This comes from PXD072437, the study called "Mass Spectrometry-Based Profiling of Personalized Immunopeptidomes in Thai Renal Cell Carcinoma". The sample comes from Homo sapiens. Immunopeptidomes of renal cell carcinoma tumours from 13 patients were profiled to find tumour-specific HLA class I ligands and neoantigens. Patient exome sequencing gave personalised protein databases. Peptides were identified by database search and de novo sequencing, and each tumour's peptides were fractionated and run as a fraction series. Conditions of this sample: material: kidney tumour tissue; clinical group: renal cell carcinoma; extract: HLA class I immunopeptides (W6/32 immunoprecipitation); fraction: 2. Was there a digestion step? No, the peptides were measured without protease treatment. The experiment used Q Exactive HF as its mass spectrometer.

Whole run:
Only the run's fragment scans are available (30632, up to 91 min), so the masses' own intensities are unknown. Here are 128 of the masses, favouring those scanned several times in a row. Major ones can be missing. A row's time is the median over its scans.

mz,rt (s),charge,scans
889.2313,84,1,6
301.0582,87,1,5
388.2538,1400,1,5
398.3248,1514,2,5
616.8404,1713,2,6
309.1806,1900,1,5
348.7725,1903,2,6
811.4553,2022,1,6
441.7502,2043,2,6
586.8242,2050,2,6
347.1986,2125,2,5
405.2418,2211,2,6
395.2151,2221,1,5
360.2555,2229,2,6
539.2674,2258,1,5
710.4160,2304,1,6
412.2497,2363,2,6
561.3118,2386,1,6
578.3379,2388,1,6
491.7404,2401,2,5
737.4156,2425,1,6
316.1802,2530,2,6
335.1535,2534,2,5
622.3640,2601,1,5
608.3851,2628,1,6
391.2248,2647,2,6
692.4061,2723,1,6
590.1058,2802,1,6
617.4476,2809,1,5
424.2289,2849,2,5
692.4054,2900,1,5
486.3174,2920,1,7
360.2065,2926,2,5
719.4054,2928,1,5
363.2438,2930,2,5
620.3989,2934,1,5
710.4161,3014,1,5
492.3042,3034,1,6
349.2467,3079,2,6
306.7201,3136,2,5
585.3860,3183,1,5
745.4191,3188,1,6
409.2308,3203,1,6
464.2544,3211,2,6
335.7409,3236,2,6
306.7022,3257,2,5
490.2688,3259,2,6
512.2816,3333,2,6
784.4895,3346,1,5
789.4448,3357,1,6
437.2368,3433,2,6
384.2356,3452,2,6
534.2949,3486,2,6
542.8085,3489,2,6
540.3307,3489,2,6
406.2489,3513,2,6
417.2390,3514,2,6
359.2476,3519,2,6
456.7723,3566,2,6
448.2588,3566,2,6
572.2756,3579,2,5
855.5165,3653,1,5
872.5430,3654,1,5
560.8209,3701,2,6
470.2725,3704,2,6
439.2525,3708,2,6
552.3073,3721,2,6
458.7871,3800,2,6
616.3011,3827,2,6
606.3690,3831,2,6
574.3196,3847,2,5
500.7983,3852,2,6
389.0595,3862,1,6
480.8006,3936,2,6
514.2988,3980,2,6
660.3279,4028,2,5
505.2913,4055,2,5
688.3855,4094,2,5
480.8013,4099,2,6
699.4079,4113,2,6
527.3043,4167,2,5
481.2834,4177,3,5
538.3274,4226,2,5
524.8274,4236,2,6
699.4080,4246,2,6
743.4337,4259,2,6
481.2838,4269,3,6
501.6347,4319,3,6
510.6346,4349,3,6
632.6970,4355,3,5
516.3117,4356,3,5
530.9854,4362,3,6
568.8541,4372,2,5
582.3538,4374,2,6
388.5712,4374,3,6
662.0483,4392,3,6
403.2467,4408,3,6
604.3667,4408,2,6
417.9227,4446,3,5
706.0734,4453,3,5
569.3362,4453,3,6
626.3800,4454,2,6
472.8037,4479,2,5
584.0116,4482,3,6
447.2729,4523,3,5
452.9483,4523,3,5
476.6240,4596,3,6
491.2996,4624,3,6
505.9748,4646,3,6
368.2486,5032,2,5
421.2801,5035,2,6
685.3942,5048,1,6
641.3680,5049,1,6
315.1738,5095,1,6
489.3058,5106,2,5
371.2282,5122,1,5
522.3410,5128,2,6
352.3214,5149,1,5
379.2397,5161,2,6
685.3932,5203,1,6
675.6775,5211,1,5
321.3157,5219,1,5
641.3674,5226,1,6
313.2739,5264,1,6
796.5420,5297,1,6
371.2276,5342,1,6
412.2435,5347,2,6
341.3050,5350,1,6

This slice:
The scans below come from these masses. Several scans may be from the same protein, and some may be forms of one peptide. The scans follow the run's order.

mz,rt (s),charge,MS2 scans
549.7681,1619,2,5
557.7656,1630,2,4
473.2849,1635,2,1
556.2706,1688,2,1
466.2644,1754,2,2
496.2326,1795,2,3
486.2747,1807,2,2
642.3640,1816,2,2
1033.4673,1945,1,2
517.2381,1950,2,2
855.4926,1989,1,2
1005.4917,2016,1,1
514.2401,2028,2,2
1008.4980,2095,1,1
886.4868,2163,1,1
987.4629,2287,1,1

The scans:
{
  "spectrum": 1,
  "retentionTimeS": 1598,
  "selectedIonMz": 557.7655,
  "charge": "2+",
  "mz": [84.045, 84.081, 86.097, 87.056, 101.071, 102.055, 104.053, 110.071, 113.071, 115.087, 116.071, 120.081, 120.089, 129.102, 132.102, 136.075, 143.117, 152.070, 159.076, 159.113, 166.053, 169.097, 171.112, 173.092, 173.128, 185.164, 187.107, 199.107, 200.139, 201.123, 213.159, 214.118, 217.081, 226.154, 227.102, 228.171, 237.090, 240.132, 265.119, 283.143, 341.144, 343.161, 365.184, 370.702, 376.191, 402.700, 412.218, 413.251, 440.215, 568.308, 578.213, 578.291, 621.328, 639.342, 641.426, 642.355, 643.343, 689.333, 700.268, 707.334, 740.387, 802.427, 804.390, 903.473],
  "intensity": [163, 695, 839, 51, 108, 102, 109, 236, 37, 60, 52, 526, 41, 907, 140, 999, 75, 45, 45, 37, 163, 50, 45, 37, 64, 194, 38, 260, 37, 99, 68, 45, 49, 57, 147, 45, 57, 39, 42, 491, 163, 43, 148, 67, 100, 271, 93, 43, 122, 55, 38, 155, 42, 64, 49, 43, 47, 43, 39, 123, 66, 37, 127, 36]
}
Peaks accounted for: 166.053 -> y1, 237.090 -> y2, 365.184 -> y3, 578.291 -> y5, 707.334 -> y6, 804.390 -> y7, 402.700 -> y7 2+, 173.092 -> y2-CH4SO, 643.343 -> y6-CH4SO, 689.333 -> y6-H2O, 740.387 -> y7-CH4SO, 370.702 -> y7-CH4SO 2+, 283.143 -> a2, 341.144 -> int. PEN, 343.161 -> int. ENV, 413.251 -> int. NVKA, 440.215 -> int. PENV, 568.308 -> int. PENVK, 639.342 -> int. PENVKA, 84.045 -> imm(E-H2O), 84.081 -> imm(K-NH3), 87.056 -> imm(N), 102.055 -> imm(E), 104.053 -> imm(M), 120.081 -> imm(F), 136.075 -> imm(Y)
Possible sequences:
* YFPENVKAM[+15.9949]: 0.99

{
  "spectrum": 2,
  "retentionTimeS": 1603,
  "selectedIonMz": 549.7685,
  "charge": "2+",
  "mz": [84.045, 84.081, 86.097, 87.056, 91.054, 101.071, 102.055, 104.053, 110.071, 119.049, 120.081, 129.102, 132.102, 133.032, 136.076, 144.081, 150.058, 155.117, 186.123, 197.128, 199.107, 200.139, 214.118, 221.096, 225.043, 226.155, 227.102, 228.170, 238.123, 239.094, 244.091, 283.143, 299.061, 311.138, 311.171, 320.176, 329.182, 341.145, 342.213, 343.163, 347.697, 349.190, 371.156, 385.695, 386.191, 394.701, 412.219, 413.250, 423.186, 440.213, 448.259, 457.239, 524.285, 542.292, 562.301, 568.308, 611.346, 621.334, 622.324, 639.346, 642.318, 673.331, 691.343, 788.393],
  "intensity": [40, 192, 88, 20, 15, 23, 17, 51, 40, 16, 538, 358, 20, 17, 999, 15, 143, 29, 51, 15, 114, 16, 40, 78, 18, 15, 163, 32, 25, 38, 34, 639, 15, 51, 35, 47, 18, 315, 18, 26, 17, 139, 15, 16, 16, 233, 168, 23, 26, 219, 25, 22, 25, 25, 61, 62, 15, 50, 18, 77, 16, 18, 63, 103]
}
Against scan 1, this peptide measures about 15.99 Da lighter. Moved by the same mass: scan 1's y1 to 150.058, y2 to 221.096, y3 to 349.190, y5 to 562.301, y6 to 691.343.
Peaks accounted for: 150.058 -> y1, 221.096 -> y2, 349.190 -> y3, 448.259 -> y4, 562.301 -> y5, 691.343 -> y6, 788.393 -> y7, 394.701 -> y7 2+, 311.138 -> b2, 673.331 -> y6-H2O, 385.695 -> y7-H2O 2+, 386.191 -> y7-NH3 2+, 283.143 -> a2, 186.123 -> int. NV-CO, 199.107 -> int. PE-CO, 200.139 -> int. KA, 214.118 -> int. NV, 227.102 -> int. PE, 228.170 -> int. VK, 244.091 -> int. EN, 341.145 -> int. PEN, 342.213 -> int. NVK, 343.163 -> int. ENV, 413.250 -> int. NVKA, 440.213 -> int. PENV, 568.308 -> int. PENVK, 639.346 -> int. PENVKA, 84.045 -> imm(E-H2O), 84.081 -> imm(K-NH3), 87.056 -> imm(N), 102.055 -> imm(E), 104.053 -> imm(M), 120.081 -> imm(F), 136.076 -> imm(Y)
Possible sequences:
* YFPENVKAM: 0.99

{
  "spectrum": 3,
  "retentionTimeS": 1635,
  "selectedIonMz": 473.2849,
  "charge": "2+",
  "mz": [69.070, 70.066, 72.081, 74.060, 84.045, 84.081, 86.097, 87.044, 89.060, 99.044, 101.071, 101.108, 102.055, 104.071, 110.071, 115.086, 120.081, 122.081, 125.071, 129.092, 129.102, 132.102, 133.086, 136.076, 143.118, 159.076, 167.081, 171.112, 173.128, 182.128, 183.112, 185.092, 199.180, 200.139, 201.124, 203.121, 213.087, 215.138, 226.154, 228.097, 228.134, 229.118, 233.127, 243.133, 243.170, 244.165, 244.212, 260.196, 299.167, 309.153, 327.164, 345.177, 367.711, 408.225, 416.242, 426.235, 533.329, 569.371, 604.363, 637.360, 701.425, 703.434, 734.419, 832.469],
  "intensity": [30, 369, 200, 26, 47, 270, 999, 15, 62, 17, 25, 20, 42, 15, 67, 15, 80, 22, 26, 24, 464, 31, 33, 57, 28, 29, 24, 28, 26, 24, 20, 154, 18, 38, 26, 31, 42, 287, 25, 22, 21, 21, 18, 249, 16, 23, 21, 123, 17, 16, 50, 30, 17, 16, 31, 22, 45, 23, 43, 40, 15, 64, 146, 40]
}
Peaks accounted for: 132.102 -> y1, 260.196 -> y2, 533.329 -> y5, 604.363 -> y6, 703.434 -> y7, 832.469 -> y8, 243.133 -> b2, 243.170 -> y2-NH3, 408.225 -> y8-NH3 2+, 215.138 -> a2, 143.118 -> int. VA-CO, 159.076 -> int. AS, 171.112 -> int. VA, 201.124 -> int. EV-CO, 229.118 -> int. EV, 345.177 -> int. VASS, 72.081 -> imm(V), 84.045 -> imm(E-H2O), 84.081 -> imm(K-NH3), 86.097 -> imm(L/I), 101.108 -> imm(K), 102.055 -> imm(E)
Possible sequences:
* IEVASSVKL: 0.99

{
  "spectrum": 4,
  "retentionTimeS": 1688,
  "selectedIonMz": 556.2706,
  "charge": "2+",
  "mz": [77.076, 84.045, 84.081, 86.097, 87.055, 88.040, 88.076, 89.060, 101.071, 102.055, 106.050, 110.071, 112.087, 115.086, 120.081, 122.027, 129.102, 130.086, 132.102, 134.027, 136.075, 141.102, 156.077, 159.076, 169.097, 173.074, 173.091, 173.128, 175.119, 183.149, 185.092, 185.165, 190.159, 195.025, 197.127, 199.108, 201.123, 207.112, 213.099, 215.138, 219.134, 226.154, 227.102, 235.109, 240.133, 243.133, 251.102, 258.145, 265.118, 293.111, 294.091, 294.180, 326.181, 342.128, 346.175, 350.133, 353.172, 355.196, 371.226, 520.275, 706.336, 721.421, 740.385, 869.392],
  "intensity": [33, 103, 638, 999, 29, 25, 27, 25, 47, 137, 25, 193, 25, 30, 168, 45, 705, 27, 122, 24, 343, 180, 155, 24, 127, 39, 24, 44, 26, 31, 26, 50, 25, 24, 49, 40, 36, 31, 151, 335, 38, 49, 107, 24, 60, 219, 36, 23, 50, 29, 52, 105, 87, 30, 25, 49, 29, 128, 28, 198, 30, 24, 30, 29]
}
Peaks accounted for: 294.180 -> y2, 520.275 -> y4, 706.336 -> y6, 243.133 -> b2, 215.138 -> a2, 342.128 -> int. DPE, 350.133 -> int. YAD, 355.196 -> int. PEK, 84.045 -> imm(E-H2O), 84.081 -> imm(K-NH3), 86.097 -> imm(L/I), 88.040 -> imm(D), 102.055 -> imm(E), 120.081 -> imm(F), 136.075 -> imm(Y)
Possible sequences:
* LEYADPEKF: 0.40
* something else: 0.60

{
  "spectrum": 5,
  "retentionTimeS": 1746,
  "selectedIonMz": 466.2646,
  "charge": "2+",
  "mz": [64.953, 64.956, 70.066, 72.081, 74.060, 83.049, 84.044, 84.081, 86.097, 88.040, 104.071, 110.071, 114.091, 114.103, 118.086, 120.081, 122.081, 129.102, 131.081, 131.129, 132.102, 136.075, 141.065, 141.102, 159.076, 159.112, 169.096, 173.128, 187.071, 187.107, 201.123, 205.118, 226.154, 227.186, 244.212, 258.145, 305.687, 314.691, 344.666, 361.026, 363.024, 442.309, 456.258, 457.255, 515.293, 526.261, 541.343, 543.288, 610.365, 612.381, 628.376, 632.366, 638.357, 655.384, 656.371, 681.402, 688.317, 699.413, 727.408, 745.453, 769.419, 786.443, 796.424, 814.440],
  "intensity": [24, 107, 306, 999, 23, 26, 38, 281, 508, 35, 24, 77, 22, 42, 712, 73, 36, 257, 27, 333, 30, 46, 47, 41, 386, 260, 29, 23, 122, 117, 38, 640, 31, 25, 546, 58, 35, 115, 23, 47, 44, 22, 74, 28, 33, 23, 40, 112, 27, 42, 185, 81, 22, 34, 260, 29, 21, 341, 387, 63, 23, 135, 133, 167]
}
Peaks accounted for: 118.086 -> y1, 205.118 -> y2, 632.366 -> y6, 745.453 -> y7, 187.071 -> b2, 456.258 -> b4, 543.288 -> b5, 656.371 -> b6, 727.408 -> b7, 814.440 -> b8, 187.107 -> y2-H2O, 258.145 -> y3-H2O, 526.261 -> b5-NH3, 638.357 -> b6-H2O, 796.424 -> b8-H2O, 88.040 -> a1, 159.076 -> a2, 515.293 -> a5, 628.376 -> a6, 699.413 -> a7, 786.443 -> a8, 457.255 -> precursor-H2O 2+, 173.128 -> int. SL-CO, 201.123 -> int. SL, 72.081 -> imm(V), 86.097 -> imm(L/I)
Possible sequences:
* DAIRSLASV: 0.99

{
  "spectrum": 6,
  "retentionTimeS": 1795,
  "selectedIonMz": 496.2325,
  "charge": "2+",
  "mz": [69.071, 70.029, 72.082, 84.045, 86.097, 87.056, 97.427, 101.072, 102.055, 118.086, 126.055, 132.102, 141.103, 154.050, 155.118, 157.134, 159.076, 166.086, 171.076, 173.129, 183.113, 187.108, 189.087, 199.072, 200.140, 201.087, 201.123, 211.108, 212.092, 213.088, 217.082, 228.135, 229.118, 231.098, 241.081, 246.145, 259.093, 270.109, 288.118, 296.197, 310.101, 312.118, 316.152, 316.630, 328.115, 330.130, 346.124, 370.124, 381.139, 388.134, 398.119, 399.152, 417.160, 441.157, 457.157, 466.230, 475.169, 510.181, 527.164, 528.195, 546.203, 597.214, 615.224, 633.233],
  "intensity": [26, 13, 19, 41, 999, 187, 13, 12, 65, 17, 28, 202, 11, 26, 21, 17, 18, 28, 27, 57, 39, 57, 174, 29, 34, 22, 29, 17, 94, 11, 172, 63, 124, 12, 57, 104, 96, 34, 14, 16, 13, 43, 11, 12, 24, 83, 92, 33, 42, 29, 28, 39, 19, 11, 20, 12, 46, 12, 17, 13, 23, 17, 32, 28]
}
Peaks accounted for: 132.102 -> y1, 246.145 -> y2, 217.082 -> b2, 346.124 -> b3, 475.169 -> b4, 546.203 -> b5, 633.233 -> b6, 228.135 -> y2-H2O, 229.118 -> y2-NH3, 199.072 -> b2-H2O, 328.115 -> b3-H2O, 457.157 -> b4-H2O, 528.195 -> b5-H2O, 615.224 -> b6-H2O, 189.087 -> a2, 159.076 -> int. AS, 173.129 -> int. SI-CO, 183.113 -> int. SI-H2O, 201.087 -> int. EA, 201.123 -> int. SI, 231.098 -> int. EE-CO, 241.081 -> int. EE-H2O, 259.093 -> int. EE, 270.109 -> int. EAS-H2O, 288.118 -> int. EAS, 312.118 -> int. EEA-H2O, 330.130 -> int. EEA, 370.124 -> int. EEE-H2O, 388.134 -> int. EEE, 417.160 -> int. EEAS, 84.045 -> imm(E-H2O), 86.097 -> imm(L/I), 87.056 -> imm(N), 102.055 -> imm(E)
Possible sequences:
* SEEEASINL: 0.99

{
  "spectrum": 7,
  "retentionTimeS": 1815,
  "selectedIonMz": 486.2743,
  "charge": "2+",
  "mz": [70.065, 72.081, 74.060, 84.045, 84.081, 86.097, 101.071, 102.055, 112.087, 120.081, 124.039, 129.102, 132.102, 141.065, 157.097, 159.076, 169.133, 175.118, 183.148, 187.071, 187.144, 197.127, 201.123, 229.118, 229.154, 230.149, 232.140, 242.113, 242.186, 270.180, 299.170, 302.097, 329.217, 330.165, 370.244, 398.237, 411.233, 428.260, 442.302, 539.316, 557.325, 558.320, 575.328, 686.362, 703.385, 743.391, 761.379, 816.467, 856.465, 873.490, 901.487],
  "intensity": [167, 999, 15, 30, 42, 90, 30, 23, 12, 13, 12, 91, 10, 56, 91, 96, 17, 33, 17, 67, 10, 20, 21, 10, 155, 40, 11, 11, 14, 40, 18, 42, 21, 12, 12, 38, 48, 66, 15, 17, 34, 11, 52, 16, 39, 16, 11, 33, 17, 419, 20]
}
Peaks accounted for: 132.102 -> y1, 229.154 -> y2, 187.071 -> b2, 302.097 -> b3, 743.391 -> b7, 270.180 -> y5-H2O 2+, 159.076 -> a2, 169.133 -> int. VP-CO, 197.127 -> int. VP, 201.123 -> int. DL-CO, 229.118 -> int. DL, 230.149 -> int. TK, 329.217 -> int. TKV, 330.165 -> int. DLT, 442.302 -> int. LTKV, 70.065 -> imm(P), 72.081 -> imm(V), 74.060 -> imm(T), 84.045 -> imm(E-H2O), 84.081 -> imm(K-NH3), 86.097 -> imm(L/I), 102.055 -> imm(E)
Possible sequences:
* GEDLTKVPL: 0.80
* something else: 0.20

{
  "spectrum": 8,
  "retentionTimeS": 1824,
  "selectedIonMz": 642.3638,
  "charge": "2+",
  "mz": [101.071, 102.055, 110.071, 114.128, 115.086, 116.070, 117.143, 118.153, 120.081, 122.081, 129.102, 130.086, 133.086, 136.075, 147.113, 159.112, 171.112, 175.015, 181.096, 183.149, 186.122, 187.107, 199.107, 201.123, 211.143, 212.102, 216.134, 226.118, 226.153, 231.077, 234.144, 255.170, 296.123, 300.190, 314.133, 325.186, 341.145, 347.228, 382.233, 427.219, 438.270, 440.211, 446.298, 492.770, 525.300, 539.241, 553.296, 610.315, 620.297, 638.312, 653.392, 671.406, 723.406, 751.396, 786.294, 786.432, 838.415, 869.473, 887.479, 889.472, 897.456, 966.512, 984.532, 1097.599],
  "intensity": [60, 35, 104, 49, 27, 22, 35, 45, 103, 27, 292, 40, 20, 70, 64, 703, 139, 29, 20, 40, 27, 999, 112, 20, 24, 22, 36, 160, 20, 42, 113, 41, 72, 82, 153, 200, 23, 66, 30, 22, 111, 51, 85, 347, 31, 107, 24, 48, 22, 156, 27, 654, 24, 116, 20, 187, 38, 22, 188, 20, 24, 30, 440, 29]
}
Peaks accounted for: 147.113 -> y1, 234.144 -> y2, 347.228 -> y3, 446.298 -> y4, 671.406 -> y6, 786.432 -> y7, 887.479 -> y8, 984.532 -> y9, 492.770 -> y9 2+, 187.107 -> b2, 300.190 -> b3, 129.102 -> y1-H2O, 130.086 -> y1-NH3, 216.134 -> y2-H2O, 653.392 -> y6-H2O, 869.473 -> y8-H2O, 966.512 -> y9-H2O, 159.112 -> a2, 171.112 -> int. PT-CO, 181.096 -> int. PT-H2O, 183.149 -> int. IP-CO, 199.107 -> int. PT, 201.123 -> int. LS, 211.143 -> int. IP, 226.118 -> int. PQ, 296.123 -> int. PTD-H2O, 314.133 -> int. PTD, 325.186 -> int. PQV, 341.145 -> int. DPQ, 427.219 -> int. IPTD, 438.270 -> int. PQVL, 440.211 -> int. DPQV, 525.300 -> int. PQVLS, 539.241 -> int. PTDPQ, 638.312 -> int. PTDPQV, 101.071 -> imm(Q)
Possible sequences:
* SVIPTDPQVLSK: 0.99

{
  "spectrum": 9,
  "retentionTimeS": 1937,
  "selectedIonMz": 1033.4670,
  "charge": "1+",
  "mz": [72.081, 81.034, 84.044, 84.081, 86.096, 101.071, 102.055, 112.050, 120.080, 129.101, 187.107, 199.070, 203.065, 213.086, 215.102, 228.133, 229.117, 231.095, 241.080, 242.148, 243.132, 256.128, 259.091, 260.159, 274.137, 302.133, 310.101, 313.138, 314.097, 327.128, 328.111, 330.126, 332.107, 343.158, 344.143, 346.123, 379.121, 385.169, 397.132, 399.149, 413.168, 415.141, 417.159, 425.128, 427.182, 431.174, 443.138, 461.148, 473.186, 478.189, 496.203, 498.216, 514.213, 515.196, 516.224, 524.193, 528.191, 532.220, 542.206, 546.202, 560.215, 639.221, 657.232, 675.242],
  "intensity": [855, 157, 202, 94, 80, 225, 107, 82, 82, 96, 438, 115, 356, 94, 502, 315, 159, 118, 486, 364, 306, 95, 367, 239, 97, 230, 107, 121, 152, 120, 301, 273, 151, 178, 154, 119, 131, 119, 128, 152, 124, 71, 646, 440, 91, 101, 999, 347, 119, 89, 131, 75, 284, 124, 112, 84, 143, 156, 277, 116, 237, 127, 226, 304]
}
Peaks accounted for: 260.159 -> y2, 259.091 -> b2, 346.123 -> b3, 461.148 -> b4, 560.215 -> b5, 675.242 -> b6, 242.148 -> y2-H2O, 443.138 -> b4-H2O, 542.206 -> b5-H2O, 657.232 -> b6-H2O, 102.055 -> a1, 231.095 -> a2, 532.220 -> a5, 302.133 -> int. SDV, 314.097 -> int. ESD-H2O, 330.126 -> int. DVD, 332.107 -> int. ESD, 343.158 -> int. DVQ, 417.159 -> int. SDVD, 431.174 -> int. ESDV, 72.081 -> imm(V), 84.044 -> imm(E-H2O), 86.096 -> imm(L/I), 101.071 -> imm(Q)
Possible sequences:
* EESDVDVQL: 0.99

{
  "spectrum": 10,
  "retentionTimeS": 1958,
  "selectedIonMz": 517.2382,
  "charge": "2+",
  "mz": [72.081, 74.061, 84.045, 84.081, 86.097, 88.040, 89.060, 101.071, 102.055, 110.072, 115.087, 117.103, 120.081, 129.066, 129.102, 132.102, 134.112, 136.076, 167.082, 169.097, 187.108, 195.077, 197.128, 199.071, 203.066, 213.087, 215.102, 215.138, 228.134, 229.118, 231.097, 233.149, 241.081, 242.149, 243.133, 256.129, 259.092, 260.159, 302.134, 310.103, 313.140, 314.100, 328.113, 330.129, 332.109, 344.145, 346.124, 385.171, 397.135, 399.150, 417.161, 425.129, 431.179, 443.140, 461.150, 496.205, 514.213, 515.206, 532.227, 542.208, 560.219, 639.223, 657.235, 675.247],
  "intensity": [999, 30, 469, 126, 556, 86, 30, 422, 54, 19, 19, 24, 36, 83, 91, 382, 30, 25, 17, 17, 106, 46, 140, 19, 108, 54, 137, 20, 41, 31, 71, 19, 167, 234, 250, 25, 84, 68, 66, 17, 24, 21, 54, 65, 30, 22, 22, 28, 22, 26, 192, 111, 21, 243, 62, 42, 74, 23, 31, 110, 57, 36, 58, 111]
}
The same neutral mass as scan 9, at another charge and at about the same time. Recurring here: scan 9's b2, b3, b4, b5, b6 and y2.
Peaks accounted for: 132.102 -> y1, 260.159 -> y2, 259.092 -> b2, 346.124 -> b3, 461.150 -> b4, 560.219 -> b5, 675.247 -> b6, 242.149 -> y2-H2O, 243.133 -> y2-NH3, 241.081 -> b2-H2O, 328.113 -> b3-H2O, 443.140 -> b4-H2O, 542.208 -> b5-H2O, 657.235 -> b6-H2O, 102.055 -> a1, 231.097 -> a2, 532.227 -> a5, 187.108 -> int. DV-CO, 203.066 -> int. SD, 215.102 -> int. DV, 228.134 -> int. VQ, 302.134 -> int. SDV, 314.100 -> int. ESD-H2O, 330.129 -> int. DVD, 332.109 -> int. ESD, 417.161 -> int. SDVD, 431.179 -> int. ESDV, 72.081 -> imm(V), 84.045 -> imm(E-H2O), 86.097 -> imm(L/I), 88.040 -> imm(D), 101.071 -> imm(Q)
Possible sequences:
* EESDVDVQL: 0.99

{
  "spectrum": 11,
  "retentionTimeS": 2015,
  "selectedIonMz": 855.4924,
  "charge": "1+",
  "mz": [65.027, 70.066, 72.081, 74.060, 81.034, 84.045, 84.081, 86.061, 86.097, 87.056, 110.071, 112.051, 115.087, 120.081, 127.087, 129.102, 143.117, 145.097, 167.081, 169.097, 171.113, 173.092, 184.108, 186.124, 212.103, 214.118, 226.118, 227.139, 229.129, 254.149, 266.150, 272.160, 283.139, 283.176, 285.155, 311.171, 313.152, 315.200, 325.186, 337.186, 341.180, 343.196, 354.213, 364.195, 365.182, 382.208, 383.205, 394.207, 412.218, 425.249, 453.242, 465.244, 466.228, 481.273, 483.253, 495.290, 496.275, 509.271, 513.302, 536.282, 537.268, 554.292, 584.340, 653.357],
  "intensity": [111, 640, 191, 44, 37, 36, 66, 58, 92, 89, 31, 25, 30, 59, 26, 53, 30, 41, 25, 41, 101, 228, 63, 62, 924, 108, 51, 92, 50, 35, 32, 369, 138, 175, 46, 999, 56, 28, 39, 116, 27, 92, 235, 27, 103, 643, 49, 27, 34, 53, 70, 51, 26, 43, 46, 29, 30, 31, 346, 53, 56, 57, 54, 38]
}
Peaks accounted for: 513.302 -> y5, 584.340 -> y6, 173.092 -> b2, 272.160 -> b3, 343.196 -> b4, 554.292 -> b6, 653.357 -> b7, 496.275 -> y5-NH3, 325.186 -> b4-H2O, 536.282 -> b6-H2O, 537.268 -> b6-NH3, 74.060 -> a1, 145.097 -> a2, 315.200 -> a4, 283.139 -> int. APN, 285.155 -> int. NVA, 311.171 -> int. PNV, 382.208 -> int. VAPN, 70.066 -> imm(P), 72.081 -> imm(V), 86.097 -> imm(L/I), 87.056 -> imm(N)
Possible sequences:
* TAVAPNVAL: 0.99

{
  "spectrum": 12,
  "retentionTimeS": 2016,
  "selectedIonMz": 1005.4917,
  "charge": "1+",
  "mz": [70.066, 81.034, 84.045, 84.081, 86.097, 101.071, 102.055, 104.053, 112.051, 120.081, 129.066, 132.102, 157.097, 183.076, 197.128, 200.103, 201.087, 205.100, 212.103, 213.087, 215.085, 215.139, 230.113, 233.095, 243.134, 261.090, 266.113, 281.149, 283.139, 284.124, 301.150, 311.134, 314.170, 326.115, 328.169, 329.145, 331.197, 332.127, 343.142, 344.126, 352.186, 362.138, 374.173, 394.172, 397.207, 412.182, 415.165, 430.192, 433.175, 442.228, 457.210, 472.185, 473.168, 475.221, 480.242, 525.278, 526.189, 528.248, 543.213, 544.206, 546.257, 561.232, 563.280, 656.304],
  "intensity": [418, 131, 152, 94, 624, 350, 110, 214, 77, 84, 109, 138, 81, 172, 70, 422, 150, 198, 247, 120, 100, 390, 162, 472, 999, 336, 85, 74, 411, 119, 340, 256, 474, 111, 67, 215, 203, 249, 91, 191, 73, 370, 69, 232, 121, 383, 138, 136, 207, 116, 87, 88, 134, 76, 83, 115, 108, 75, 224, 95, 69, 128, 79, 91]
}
Peaks accounted for: 331.197 -> y4, 233.095 -> b2, 362.138 -> b3, 433.175 -> b4, 546.257 -> b5, 442.228 -> y5-H2O, 528.248 -> b5-H2O, 205.100 -> a2, 314.170 -> int. EAL, 332.127 -> int. MEA, 84.045 -> imm(E-H2O), 86.097 -> imm(L/I), 102.055 -> imm(E), 104.053 -> imm(M)
Possible sequences:
* TMEALEAVAA: 0.55
* EAQTMEALL: 0.35
The fragments do not clearly separate these candidates.

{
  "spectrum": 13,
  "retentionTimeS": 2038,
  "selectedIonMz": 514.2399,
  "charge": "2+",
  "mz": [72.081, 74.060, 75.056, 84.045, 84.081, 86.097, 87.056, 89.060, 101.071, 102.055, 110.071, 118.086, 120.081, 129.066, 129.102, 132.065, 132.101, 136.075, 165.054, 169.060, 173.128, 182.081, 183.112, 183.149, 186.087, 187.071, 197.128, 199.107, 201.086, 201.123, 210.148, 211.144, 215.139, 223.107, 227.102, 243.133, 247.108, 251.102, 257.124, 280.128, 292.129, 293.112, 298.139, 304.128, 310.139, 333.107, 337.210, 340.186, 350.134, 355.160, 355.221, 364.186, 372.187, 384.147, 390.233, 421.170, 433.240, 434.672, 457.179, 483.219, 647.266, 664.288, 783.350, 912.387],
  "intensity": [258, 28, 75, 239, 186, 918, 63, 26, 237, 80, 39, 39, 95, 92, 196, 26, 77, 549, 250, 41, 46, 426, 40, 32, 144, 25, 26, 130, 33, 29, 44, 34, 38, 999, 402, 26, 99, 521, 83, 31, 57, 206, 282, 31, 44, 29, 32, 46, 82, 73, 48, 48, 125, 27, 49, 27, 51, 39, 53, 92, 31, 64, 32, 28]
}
Peaks accounted for: 182.081 -> y1, 310.139 -> y2, 664.288 -> y6, 251.102 -> b2, 364.186 -> b3, 292.129 -> y2-H2O, 293.112 -> y2-NH3, 350.134 -> y3-NH3, 421.170 -> y4-NH3, 647.266 -> y6-NH3, 223.107 -> a2, 129.066 -> int. AG, 183.149 -> int. LP-CO, 186.087 -> int. GQ, 199.107 -> int. PE-CO, 201.086 -> int. EA, 211.144 -> int. LP, 227.102 -> int. PE, 257.124 -> int. AGQ, 280.128 -> int. PEA-H2O, 298.139 -> int. PEA, 340.186 -> int. LPE, 355.160 -> int. PEAG, 483.219 -> int. PEAGQ, 84.045 -> imm(E-H2O), 86.097 -> imm(L/I), 101.071 -> imm(Q), 102.055 -> imm(E), 136.075 -> imm(Y)
Possible sequences:
* SYLPEAGQY: 0.95

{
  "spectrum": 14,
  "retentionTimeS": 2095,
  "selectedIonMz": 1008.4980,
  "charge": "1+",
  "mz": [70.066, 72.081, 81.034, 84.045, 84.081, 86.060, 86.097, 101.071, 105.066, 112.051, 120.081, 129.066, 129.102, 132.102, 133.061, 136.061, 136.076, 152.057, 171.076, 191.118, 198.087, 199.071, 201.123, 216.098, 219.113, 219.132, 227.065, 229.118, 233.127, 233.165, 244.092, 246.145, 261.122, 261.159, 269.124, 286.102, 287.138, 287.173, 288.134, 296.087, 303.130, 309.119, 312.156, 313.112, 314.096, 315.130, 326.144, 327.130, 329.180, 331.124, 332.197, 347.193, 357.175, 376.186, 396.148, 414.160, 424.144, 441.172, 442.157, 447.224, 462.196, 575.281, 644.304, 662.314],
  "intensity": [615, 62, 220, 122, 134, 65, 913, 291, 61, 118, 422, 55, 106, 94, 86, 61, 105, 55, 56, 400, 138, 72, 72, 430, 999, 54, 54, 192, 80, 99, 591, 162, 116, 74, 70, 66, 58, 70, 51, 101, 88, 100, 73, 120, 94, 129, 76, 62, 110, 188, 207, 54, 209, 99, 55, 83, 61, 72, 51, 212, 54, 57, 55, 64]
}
Peaks accounted for: 132.102 -> y1, 219.132 -> y2, 347.193 -> y3, 219.113 -> b2, 332.197 -> b3, 447.224 -> b4, 575.281 -> b5, 662.314 -> b6, 201.123 -> y2-H2O, 329.180 -> y3-H2O, 644.304 -> b6-H2O, 191.118 -> a2, 303.130 -> int. SQS, 313.112 -> int. DQS-H2O, 331.124 -> int. DQS, 357.175 -> int. IDQ, 376.186 -> int. FID, 84.045 -> imm(Q-NH3), 86.097 -> imm(L/I), 101.071 -> imm(Q), 120.081 -> imm(F)
Possible sequences:
* AFIDQSQSL: 0.99

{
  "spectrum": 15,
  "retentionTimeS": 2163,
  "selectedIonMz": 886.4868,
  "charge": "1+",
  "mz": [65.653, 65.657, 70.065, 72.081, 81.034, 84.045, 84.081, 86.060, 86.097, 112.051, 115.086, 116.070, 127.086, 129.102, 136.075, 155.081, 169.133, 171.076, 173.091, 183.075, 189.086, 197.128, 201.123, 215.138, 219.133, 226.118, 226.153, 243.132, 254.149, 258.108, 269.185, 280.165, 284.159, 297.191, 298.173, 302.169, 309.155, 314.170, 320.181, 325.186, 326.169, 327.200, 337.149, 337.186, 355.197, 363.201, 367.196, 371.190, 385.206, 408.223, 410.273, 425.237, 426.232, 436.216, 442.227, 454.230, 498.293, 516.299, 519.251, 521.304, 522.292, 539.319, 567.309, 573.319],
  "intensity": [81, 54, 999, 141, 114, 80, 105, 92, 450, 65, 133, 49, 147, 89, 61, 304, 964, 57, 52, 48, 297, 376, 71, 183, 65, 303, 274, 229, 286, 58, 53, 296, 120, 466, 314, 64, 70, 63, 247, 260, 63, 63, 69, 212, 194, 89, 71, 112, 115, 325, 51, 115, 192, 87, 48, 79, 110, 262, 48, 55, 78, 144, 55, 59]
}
Peaks accounted for: 219.133 -> y2, 320.181 -> y3, 516.299 -> y5, 573.319 -> y6, 243.132 -> b2, 314.170 -> b3, 371.190 -> b4, 567.309 -> b6, 201.123 -> y2-H2O, 302.169 -> y3-H2O, 498.293 -> y5-H2O, 215.138 -> a2, 539.319 -> a6, 226.118 -> int. AGP, 254.149 -> int. GPV, 258.108 -> int. EAG, 280.165 -> int. PVT-H2O, 298.173 -> int. PVT, 325.186 -> int. AGPV, 355.197 -> int. GPVT, 385.206 -> int. PVTS, 70.065 -> imm(P), 72.081 -> imm(V), 84.045 -> imm(E-H2O), 86.097 -> imm(L/I)
Possible sequences:
* LEAGPVTSL: 0.90

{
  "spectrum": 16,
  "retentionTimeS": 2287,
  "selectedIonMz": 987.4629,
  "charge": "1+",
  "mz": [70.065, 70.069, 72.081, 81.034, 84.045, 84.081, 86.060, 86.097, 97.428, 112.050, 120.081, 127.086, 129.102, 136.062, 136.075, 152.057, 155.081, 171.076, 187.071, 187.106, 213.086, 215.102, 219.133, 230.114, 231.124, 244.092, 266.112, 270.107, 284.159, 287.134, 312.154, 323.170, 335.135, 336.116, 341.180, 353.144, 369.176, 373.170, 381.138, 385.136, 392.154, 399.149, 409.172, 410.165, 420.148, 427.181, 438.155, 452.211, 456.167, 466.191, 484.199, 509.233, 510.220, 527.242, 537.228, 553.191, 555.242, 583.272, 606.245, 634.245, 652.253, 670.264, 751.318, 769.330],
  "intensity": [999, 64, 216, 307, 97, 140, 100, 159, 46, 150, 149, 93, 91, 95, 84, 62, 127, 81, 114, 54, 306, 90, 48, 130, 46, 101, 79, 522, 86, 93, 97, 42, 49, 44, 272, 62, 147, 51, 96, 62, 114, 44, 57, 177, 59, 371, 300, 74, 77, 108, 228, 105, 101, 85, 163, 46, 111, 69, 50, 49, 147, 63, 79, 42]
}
Peaks accounted for: 219.133 -> y2, 187.071 -> b2, 244.092 -> b3, 456.167 -> b5, 555.242 -> b6, 670.264 -> b7, 769.330 -> b8, 438.155 -> b5-H2O, 537.228 -> b6-H2O, 652.253 -> b7-H2O, 751.318 -> b8-H2O, 527.242 -> a6, 270.107 -> int. GPD, 312.154 -> int. PDV, 369.176 -> int. GPDV, 399.149 -> int. EGPD, 427.181 -> int. PDVD, 70.065 -> imm(P), 72.081 -> imm(V), 84.045 -> imm(E-H2O), 86.097 -> imm(L/I)
Possible sequences:
* GEGPDVDVSL: 0.99

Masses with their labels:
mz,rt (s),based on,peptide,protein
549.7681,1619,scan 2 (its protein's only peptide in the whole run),YFPENVKAM,FLII (rests on one peptide)
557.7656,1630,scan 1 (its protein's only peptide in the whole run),YFPENVKAM[+15.9949],FLII (rests on one peptide)
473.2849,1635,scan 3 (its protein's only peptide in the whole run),IEVASSVKL,ATP2A2 (rests on one peptide)
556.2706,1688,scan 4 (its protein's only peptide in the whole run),LEYADPEKF (only a guess),"CAV2, if the peptide is right (rests on one peptide)"
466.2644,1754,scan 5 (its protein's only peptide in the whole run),DAIRSLASV,DDX50 (rests on one peptide)
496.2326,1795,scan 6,SEEEASINL,ALDOA
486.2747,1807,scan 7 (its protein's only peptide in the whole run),GEDLTKVPL (uncertain),"DBR1, if the peptide is right (rests on one peptide)"
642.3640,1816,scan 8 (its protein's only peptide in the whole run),SVIPTDPQVLSK,IFT88 (rests on one peptide)
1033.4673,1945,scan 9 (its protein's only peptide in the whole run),EESDVDVQL,NARS1 (rests on one peptide)
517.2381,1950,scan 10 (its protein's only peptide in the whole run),EESDVDVQL,NARS1 (rests on one peptide)
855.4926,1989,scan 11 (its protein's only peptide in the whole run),TAVAPNVAL,SKI (rests on one peptide)
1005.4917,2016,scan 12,TMEALEAVAA (uncertain),-
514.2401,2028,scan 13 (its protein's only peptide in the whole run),SYLPEAGQY,MFSD14A (or a close relative) (rests on one peptide)
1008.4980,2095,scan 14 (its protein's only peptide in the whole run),AFIDQSQSL,RRM1 (rests on one peptide)
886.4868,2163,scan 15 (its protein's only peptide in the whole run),LEAGPVTSL,WDR72 (rests on one peptide)
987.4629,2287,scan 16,GEGPDVDVSL,AHNAK